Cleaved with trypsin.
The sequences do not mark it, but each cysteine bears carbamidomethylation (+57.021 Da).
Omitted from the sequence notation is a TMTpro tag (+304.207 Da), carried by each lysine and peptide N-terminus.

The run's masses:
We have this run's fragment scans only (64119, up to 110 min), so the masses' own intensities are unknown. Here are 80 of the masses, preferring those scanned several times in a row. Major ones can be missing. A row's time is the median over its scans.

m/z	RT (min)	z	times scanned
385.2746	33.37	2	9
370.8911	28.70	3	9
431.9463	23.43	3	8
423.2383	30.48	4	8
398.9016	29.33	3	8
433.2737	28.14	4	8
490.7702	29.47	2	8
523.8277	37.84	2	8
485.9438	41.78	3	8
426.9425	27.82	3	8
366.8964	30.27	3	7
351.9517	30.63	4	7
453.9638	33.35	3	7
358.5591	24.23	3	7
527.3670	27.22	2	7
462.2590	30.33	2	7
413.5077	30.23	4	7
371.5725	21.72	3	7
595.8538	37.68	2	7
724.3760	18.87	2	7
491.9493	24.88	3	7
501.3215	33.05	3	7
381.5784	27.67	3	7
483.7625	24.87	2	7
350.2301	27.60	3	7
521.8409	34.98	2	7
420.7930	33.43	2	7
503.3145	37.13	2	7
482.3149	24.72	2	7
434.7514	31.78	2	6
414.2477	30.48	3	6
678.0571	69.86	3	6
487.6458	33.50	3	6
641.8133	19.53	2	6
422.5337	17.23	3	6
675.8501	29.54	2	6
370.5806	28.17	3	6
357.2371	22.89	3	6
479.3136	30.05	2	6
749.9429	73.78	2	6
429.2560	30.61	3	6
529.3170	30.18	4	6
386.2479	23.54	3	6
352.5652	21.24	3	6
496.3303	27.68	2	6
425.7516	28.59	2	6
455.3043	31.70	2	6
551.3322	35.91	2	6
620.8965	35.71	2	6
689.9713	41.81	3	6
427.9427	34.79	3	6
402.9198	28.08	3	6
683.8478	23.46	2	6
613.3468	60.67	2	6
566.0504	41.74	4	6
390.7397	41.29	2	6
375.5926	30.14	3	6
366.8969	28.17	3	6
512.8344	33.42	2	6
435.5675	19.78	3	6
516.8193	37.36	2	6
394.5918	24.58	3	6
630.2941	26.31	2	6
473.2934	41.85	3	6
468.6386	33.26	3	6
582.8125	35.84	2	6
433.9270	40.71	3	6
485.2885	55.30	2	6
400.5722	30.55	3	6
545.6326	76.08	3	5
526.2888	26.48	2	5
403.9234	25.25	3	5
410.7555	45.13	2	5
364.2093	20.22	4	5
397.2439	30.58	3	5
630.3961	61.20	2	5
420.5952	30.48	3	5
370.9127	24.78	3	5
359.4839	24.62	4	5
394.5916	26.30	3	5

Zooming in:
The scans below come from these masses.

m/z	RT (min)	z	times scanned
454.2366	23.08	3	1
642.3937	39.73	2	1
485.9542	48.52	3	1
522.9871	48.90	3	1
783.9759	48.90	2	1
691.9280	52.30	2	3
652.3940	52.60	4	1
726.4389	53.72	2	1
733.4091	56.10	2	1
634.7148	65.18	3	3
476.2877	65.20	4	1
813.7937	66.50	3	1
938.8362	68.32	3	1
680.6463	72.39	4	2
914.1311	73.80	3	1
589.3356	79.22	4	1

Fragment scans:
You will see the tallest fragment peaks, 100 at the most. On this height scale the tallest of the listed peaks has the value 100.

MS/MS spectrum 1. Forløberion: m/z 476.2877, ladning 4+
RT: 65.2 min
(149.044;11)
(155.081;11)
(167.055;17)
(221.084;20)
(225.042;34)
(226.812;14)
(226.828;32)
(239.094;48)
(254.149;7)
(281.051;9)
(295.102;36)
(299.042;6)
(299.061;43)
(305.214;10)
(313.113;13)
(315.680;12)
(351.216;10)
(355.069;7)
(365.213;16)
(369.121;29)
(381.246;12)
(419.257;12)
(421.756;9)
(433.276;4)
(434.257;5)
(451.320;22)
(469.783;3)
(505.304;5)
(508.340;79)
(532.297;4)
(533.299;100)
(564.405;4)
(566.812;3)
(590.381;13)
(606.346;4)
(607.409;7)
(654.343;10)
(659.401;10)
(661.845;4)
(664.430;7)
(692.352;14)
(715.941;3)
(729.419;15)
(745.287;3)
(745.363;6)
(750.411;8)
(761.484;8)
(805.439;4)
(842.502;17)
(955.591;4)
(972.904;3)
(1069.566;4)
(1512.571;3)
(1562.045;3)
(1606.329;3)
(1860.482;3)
Peptide: NNPVLIGEPGVGK
Posterior probability: 99%
Next best: none
Fragment ions: 533.299: b2, 508.340: y2, 451.320: y1, 842.502: b5, 729.419: b4, 590.381: y3-17, 419.257: b1, 381.246: y5(2+), 305.214: intact tag, 761.484: y5, 607.409: y3, 664.430: y4, 254.149: internal PGV, 505.304: a2, 955.591: b6

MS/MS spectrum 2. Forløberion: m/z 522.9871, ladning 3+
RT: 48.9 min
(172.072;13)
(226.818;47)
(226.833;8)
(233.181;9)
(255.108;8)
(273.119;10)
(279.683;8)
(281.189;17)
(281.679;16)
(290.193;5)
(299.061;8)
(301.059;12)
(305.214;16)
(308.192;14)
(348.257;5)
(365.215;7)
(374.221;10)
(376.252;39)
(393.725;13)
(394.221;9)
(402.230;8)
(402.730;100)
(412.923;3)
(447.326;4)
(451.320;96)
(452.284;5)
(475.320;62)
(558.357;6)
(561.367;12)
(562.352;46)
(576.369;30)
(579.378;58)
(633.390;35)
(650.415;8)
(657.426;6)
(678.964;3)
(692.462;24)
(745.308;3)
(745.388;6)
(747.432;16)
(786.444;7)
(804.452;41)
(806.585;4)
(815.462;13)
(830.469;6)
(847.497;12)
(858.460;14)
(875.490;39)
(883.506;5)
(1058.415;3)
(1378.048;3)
Peptide: AVTGNGALQK
Posterior probability: 99%
Next best: none
Fragment ions: 451.320: y1, 475.320: b2, 579.378: y2, 562.352: y2-17, 804.452: b6, 875.490: b7, 376.252: b1, 633.390: b4, 576.369: b3, 692.462: y3, 305.214: intact tag, 281.679: y2-17(2+), 747.432: b5, 858.460: b7-17, 172.072: internal GN, 561.367: y2-18, 847.497: a7, 273.119: internal TGN, 255.108: internal TGN-18, 786.444: b6-18, 558.357: b3-18, 290.193: y2(2+), 348.257: a1, 447.326: a2

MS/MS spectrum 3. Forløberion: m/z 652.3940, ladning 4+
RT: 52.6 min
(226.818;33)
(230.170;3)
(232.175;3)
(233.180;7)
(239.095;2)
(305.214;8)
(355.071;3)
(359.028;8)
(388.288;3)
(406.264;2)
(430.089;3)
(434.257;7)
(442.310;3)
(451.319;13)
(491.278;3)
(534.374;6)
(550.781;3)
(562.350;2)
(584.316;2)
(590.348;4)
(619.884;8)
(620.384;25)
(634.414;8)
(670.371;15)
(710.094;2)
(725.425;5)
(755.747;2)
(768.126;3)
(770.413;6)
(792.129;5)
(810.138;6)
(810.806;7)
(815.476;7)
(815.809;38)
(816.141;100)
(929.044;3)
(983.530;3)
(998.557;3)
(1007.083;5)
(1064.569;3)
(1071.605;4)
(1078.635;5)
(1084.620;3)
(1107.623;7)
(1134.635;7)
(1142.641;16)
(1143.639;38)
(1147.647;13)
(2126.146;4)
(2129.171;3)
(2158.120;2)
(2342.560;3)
Peptide: EGVSKDDAEALKK
Posterior probability: 99%
Next best: none
Fragment ions: 670.371: b7(2+), 451.319: y1, 305.214: intact tag, 634.414: y6(2+), 434.257: b1, 770.413: b9(2+), 534.374: y4(2+), 590.348: b3, 491.278: b2, 442.310: y2(2+), 562.350: a3, 406.264: a1

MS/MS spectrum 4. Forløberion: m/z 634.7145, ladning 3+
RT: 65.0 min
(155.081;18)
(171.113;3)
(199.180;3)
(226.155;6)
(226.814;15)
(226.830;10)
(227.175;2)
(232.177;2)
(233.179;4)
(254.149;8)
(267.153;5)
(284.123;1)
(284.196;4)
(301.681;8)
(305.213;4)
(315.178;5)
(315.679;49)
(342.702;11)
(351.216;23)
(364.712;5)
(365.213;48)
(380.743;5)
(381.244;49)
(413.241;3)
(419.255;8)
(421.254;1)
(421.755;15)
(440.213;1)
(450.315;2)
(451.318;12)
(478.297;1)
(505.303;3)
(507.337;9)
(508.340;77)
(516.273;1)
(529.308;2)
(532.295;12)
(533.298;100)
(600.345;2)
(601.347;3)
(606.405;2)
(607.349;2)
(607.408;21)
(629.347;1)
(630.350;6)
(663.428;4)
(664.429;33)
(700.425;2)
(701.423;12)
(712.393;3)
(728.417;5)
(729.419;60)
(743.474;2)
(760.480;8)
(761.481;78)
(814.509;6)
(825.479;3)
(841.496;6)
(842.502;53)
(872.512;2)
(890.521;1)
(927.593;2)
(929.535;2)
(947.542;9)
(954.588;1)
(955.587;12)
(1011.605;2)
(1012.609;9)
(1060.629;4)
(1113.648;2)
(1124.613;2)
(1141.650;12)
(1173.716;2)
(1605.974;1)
The same neutral mass as scan 1, at another charge and at about the same time. Recurring here: that scan's b5, b6, y1, y2, y3, y4, y5 and y5(2+).
Peptide: NNPVLIGEPGVGK
Posterior probability: 99%
Next best: none
Fragment ions: 533.298: b2, 761.481: y5, 508.340: y2, 729.419: b4, 842.502: b5, 381.244: y5(2+), 664.429: y4, 607.408: y3, 155.081: internal PG, 701.423: a4, 1141.650: b8, 955.587: b6, 451.318: y1, 947.542: y7, 1012.609: b7, 254.149: internal PGV, 419.255: b1, 814.509: a5, 630.350: b3, 284.196: internal LIG, 305.213: intact tag, 1060.629: y8, 505.303: a2, 199.180: internal LI-28, 712.393: b4-17, 825.479: b5-17, 413.241: internal LIGE, 171.113: internal IG, 227.175: internal LI, 1113.648: a8, 929.535: y7-18, 927.593: a6, 872.512: y6-18, 1173.716: y9, 1124.613: b8-17, 890.521: y6, 516.273: b2-17, 284.123: internal GEP

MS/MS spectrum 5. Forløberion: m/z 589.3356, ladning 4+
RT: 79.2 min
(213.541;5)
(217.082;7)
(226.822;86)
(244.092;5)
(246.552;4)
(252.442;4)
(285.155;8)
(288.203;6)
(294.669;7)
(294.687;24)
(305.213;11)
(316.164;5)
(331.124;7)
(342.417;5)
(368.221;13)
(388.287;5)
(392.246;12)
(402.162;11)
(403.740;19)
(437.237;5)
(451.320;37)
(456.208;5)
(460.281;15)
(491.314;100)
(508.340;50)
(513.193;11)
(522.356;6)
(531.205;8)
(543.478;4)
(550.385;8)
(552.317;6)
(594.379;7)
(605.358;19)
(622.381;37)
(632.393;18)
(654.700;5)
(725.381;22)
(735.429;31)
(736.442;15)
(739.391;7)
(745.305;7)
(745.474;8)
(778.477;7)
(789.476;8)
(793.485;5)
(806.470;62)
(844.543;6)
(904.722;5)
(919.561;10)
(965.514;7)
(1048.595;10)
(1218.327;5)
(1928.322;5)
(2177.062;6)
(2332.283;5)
Peptide: SVPFALESENAVALNGK
Posterior probability: 99%
Next best: none
Fragment ions: 491.314: b2, 806.470: b5, 508.340: y2, 451.320: y1, 622.381: y3, 735.429: b4, 605.358: y3-17, 392.246: b1, 402.162: internal SENA, 305.213: intact tag, 1048.595: b7, 919.561: b6, 285.155: internal NAV, 789.476: y5-17, 217.082: internal ES, 331.124: internal SEN, 778.477: a5, 316.164: internal PFA, 244.092: internal EN

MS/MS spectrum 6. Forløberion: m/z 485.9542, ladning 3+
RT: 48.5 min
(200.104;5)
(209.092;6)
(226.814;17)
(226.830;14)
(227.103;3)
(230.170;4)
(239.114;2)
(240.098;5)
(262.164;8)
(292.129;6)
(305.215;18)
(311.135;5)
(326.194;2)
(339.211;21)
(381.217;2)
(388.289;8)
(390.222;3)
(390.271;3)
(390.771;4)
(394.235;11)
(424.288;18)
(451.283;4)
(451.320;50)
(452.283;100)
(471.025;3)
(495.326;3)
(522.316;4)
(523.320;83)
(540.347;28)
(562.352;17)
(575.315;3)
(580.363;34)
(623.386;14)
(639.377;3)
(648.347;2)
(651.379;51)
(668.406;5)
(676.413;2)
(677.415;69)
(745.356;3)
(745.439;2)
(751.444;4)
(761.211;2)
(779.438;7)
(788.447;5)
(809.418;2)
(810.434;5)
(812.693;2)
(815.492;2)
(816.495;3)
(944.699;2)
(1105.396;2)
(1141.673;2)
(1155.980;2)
Peptide: FAQQPEK
Posterior probability: 99%
Next best: none
Fragment ions: 452.283: b1, 523.320: b2, 677.415: y3, 651.379: b3, 451.320: y1, 580.363: y2, 339.211: y3(2+), 424.288: a1, 305.215: intact tag, 562.352: y2-18, 623.386: a3, 394.235: y4-18(2+), 779.438: b4, 209.092: internal PE-18, 788.447: y4-17, 200.104: internal AQ, 751.444: a4, 495.326: a2, 227.103: internal PE

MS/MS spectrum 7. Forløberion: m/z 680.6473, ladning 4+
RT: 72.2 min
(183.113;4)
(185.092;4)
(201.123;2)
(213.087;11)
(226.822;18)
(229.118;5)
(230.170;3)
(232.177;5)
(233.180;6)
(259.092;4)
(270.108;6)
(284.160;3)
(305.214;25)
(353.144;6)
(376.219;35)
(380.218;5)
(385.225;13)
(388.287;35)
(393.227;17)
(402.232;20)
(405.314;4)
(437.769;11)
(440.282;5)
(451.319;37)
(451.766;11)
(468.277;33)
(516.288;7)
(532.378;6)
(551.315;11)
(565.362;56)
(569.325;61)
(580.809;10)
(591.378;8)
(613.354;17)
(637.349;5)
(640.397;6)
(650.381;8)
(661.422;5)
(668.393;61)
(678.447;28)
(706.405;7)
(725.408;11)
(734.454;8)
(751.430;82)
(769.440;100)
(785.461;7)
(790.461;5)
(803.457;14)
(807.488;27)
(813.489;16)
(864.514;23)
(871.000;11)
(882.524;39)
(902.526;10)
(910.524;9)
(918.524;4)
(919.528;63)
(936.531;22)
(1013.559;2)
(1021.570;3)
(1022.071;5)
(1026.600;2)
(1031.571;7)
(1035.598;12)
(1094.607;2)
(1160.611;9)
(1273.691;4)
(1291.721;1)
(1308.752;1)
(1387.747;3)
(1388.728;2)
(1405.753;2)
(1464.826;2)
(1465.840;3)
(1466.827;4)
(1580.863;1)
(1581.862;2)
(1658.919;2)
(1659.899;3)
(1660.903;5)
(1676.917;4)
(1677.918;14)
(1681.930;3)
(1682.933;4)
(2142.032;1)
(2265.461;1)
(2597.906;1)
Peptide: YTVTLPDGTKVEELNK
Posterior probability: 99%
Next best: none
Fragment ions: 769.440: b4, 751.430: y15(3+), 919.528: y11(2+), 668.393: b3, 569.325: b2, 565.362: y2, 882.524: b5, 451.319: y1, 468.277: b1, 678.447: y3, 807.488: y4, 305.214: intact tag, 864.514: b5-18, 936.531: y5, 613.354: y11(3+), 813.489: y9(2+), 803.457: internal PDGTK, 1035.598: y6, 213.087: internal PD, 551.315: b2-18, 871.000: y10(2+), 902.526: internal PDGTKV, 910.524: y11-18(2+), 734.454: y7(2+), 591.378: internal GTK, 650.381: b3-18, 706.405: internal DGTK, 270.108: internal PDG, 532.378: internal KV, 640.397: a3, 1022.071: b13(2+) M+1, 790.461: y4-17, 661.422: y3-17, 440.282: a1, 229.118: internal VE, 918.524: y5-18, 183.113: internal TV-18, 185.092: internal PD-28, 259.092: internal EE, 1021.570: b13(2+), 201.123: internal TV, 1026.600: y13(2+), 1094.607: b7

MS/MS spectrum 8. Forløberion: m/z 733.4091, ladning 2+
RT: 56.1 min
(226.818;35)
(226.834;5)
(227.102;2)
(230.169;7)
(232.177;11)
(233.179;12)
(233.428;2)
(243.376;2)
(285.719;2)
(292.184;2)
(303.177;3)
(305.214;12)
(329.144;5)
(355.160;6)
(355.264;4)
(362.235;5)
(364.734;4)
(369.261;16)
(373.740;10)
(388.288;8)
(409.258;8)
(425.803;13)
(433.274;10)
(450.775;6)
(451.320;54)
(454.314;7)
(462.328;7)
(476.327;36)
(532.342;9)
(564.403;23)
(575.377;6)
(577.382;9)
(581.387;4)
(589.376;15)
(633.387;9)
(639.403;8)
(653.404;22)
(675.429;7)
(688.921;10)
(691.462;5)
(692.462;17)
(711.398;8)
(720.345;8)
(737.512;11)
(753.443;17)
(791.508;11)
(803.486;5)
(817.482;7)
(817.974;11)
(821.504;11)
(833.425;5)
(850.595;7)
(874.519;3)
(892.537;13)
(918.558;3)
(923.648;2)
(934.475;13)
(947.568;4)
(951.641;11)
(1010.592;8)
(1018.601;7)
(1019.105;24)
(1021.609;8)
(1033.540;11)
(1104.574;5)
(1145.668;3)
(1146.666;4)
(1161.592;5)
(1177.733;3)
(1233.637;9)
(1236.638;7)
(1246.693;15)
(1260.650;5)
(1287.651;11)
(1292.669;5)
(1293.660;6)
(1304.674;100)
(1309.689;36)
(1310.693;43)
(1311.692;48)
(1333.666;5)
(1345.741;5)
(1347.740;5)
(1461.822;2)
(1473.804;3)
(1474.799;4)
Peptide: GAVTIATNMAGR
Posterior probability: 90%
Next best: none
Fragment ions: 934.475: y9, 305.214: intact tag, 1033.540: y10, 433.274: b2, 532.342: b3, 633.387: b4, 720.345: y7, 833.425: y8, 1104.574: y11, 362.235: b1, 918.558: b7, 303.177: y3
Probable co-eluting peptide: KLTPEQAEQIK, charge 3, m/z 733.12; its peaks: 451.320: y1, 564.403: y2, 692.462: y3, 821.504: y4, 850.595: b2, 892.537: y5, 951.641: b3, 1177.733: b5, 1246.693: y8, 1347.740: y9

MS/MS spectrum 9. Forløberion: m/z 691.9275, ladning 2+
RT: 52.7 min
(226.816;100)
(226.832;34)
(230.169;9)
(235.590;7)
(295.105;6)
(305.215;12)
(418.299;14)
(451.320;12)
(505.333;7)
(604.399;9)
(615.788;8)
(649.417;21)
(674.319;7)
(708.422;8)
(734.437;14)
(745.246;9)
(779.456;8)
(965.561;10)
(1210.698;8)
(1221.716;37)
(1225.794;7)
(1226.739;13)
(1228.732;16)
Peptide: ISQTTPK
Posterior probability: 50%
Next best: none
Fragment ions: 649.417: y3, 734.437: b4, 418.299: b1, 451.320: y1, 305.215: intact tag, 965.561: y6, 505.333: b2

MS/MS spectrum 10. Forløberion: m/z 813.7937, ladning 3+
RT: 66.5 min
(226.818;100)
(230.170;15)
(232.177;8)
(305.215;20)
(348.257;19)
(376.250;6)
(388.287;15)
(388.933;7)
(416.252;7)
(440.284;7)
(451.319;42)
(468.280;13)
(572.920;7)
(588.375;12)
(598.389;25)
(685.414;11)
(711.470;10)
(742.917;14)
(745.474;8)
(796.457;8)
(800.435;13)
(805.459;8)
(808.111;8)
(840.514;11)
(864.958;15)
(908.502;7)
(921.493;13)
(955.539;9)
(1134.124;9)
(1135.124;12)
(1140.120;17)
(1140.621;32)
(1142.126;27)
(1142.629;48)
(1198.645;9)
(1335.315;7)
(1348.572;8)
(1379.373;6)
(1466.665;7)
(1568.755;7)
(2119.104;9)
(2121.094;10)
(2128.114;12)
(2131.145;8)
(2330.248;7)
Peptide: YLNNKQDDEIFK
Posterior probability: 99%
Next best: none
Fragment ions: 451.319: y1, 598.389: y2, 305.215: intact tag, 864.958: b9(2+), 742.917: b7(2+), 468.280: b1, 800.435: b8(2+), 921.493: b10(2+), 685.414: b6(2+), 840.514: y4, 711.470: y3, 1198.645: y7, 955.539: y5, 808.111: parent-17(3+), 440.284: a1

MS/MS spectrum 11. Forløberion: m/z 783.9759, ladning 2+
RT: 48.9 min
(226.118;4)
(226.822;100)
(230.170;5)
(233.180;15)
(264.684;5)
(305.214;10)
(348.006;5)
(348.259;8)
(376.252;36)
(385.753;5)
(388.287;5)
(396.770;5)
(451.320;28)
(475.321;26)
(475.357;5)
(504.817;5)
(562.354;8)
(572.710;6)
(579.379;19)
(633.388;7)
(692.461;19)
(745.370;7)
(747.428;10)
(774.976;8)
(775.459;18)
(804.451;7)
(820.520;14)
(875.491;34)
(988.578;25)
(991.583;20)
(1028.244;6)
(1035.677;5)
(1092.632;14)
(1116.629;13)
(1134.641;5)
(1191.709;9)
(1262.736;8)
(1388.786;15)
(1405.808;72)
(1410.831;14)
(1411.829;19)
The same neutral mass as scan 2, in a different charge state and at about the same time. The peaks in common include scan 2's b2, b4, b5, b6, b7, y1, y2 and y3.
Peptide: AVTGNGALQK
Posterior probability: 99%
Next best: none
Fragment ions: 376.252: b1, 875.491: b7, 451.320: y1, 475.321: b2, 988.578: b8, 991.583: y7, 692.461: y3, 579.379: y2, 775.459: parent-17(2+), 820.520: y5, 1092.632: y8, 1116.629: b9, 747.428: b5, 305.214: intact tag, 1191.709: y9, 774.976: parent-18(2+), 348.259: a1, 562.354: y2-17, 633.388: b4, 804.451: b6

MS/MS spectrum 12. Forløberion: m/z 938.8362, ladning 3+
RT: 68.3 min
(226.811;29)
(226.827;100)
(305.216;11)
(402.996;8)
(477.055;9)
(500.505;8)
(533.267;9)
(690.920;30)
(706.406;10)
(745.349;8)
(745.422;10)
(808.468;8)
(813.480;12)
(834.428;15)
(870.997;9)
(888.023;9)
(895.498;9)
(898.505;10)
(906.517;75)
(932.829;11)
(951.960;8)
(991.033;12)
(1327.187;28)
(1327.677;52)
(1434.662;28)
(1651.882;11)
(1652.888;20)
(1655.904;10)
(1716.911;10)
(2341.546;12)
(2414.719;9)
Peptide: TTAQIEKPWMADTISPSSSR
Posterior probability: 60%
Next best: none
Fragment ions: 690.920: b7(2+), 1434.662: y13, 834.428: y8, 991.033: b12(2+), 305.216: intact tag, 932.829: parent-18(3+), 706.406: b4, 533.267: y5

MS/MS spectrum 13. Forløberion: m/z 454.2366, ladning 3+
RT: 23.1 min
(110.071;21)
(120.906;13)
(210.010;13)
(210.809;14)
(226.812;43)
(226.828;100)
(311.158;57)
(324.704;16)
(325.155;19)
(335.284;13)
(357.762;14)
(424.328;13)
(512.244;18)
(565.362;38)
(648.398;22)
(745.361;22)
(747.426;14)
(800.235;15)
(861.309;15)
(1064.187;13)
Peptide: no peptide assigned

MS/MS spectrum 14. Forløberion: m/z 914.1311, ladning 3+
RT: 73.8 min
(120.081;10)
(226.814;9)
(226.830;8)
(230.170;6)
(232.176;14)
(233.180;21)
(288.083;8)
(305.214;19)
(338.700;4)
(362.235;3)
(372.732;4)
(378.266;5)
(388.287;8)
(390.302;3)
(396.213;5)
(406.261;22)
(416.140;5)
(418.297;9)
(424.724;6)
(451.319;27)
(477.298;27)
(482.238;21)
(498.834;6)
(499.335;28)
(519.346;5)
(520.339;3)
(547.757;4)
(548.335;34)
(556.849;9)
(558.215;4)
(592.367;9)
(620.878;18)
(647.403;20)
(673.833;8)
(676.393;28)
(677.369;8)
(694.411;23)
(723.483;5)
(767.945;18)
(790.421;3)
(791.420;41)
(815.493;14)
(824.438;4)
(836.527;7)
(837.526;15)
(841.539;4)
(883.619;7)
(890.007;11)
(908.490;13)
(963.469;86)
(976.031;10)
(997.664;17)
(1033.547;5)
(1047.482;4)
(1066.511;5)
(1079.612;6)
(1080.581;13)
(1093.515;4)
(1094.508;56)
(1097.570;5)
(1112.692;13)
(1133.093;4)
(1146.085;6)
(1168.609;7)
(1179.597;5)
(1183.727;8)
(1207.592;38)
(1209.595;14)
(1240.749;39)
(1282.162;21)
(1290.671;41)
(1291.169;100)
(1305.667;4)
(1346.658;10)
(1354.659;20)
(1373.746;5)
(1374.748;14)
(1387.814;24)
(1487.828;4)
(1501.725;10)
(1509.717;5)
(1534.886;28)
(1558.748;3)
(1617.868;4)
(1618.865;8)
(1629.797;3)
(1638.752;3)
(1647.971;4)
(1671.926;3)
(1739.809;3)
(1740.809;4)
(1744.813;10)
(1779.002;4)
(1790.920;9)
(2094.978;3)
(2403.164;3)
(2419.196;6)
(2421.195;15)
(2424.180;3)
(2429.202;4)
Peptide: ITQPAWTEYHEQQFGQFVAR
Posterior probability: 99%
Next best: none
Fragment ions: 647.403: b3, 305.214: intact tag, 815.493: b5, 1209.595: y10, 1346.658: y11, 120.081: imm. F, 418.297: b1, 677.369: y6, 673.833: y11(2+), 519.346: b2, 1509.717: y12, 1047.482: y17(2+), 824.438: y7, 1740.809: y14 M+1, 390.302: a1, 1739.809: y14, 1638.752: y13
Probable co-eluting peptide: TAAQDGDMIFFGADNKK, charge 3, m/z 914.50; its peaks: 451.319: y1, 477.298: b2, 548.335: b3, 676.393: b4, 791.420: b5, 883.619: y2, 963.469: b7, 997.664: y3, 1094.508: b8, 1112.692: y4, 1183.727: y5, 1207.592: b9, 1240.749: y6, 1354.659: b10, 1387.814: y7, 1501.725: b11, 1534.886: y8, 1558.748: b12, 1647.971: y9, 1744.813: b14, 1779.002: y10

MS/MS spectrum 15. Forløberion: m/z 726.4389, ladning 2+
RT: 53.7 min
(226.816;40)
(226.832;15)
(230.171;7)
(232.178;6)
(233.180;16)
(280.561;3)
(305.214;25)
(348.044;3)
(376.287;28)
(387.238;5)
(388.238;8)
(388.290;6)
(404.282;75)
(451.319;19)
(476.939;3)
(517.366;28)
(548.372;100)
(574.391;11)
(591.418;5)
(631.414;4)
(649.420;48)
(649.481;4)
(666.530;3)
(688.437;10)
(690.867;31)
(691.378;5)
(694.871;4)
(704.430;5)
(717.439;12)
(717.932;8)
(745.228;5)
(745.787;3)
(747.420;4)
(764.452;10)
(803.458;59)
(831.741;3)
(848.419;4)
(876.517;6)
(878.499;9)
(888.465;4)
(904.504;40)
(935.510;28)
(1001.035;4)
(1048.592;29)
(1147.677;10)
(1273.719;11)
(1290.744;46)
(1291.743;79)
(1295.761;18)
Peptide: VLGNDTPK
Posterior probability: 99%
Next best: none
Fragment ions: 548.372: y2, 404.282: b1, 803.458: b5, 649.420: y3, 904.504: b6, 1048.592: y7, 517.366: b2, 935.510: y6, 376.287: a1, 305.214: intact tag, 451.319: y1, 717.439: parent-18(2+), 574.391: b3, 764.452: y4, 688.437: b4, 717.932: parent-17(2+), 631.414: y3-18, 747.420: y4-17

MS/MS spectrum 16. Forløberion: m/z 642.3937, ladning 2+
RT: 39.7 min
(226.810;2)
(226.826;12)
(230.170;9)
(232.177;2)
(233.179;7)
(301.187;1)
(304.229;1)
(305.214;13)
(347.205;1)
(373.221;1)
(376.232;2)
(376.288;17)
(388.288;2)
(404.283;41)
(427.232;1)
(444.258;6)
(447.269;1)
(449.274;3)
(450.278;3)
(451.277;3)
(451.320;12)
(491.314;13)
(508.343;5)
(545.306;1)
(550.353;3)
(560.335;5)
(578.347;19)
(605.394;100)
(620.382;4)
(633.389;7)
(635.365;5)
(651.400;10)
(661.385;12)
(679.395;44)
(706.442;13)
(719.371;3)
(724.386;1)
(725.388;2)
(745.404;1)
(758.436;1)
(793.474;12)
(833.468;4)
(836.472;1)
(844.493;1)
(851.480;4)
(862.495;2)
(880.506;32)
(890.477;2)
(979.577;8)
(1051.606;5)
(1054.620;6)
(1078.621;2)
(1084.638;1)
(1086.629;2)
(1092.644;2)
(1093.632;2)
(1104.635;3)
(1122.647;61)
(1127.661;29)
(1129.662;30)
Peptide: VSSTPGK
Posterior probability: 99%
Next best: none
Fragment ions: 605.394: y3, 679.395: b4, 404.283: b1, 880.506: y6, 578.347: b3, 376.288: a1, 491.314: b2, 305.214: intact tag, 706.442: y4, 793.474: y5, 661.385: b4-18, 451.320: y1, 651.400: a4, 633.389: parent-18(2+), 508.343: y2, 560.335: b3-18, 833.468: b6, 550.353: a3, 862.495: y6-18, 758.436: b5-18

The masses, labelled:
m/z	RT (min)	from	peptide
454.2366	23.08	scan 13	unassigned
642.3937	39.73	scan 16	VSSTPGK
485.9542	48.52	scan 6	FAQQPEK
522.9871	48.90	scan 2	AVTGNGALQK
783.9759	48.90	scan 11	AVTGNGALQK
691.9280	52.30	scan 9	ISQTTPK (uncertain)
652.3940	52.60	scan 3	EGVSKDDAEALKK
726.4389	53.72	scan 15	VLGNDTPK
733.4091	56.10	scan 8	GAVTIATNMAGR
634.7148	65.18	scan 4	NNPVLIGEPGVGK
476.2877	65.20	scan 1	NNPVLIGEPGVGK
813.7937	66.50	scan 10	YLNNKQDDEIFK
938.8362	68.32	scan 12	TTAQIEKPWMADTISPSSSR (uncertain)
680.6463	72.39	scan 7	YTVTLPDGTKVEELNK
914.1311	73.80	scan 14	ITQPAWTEYHEQQFGQFVAR
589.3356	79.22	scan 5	SVPFALESENAVALNGK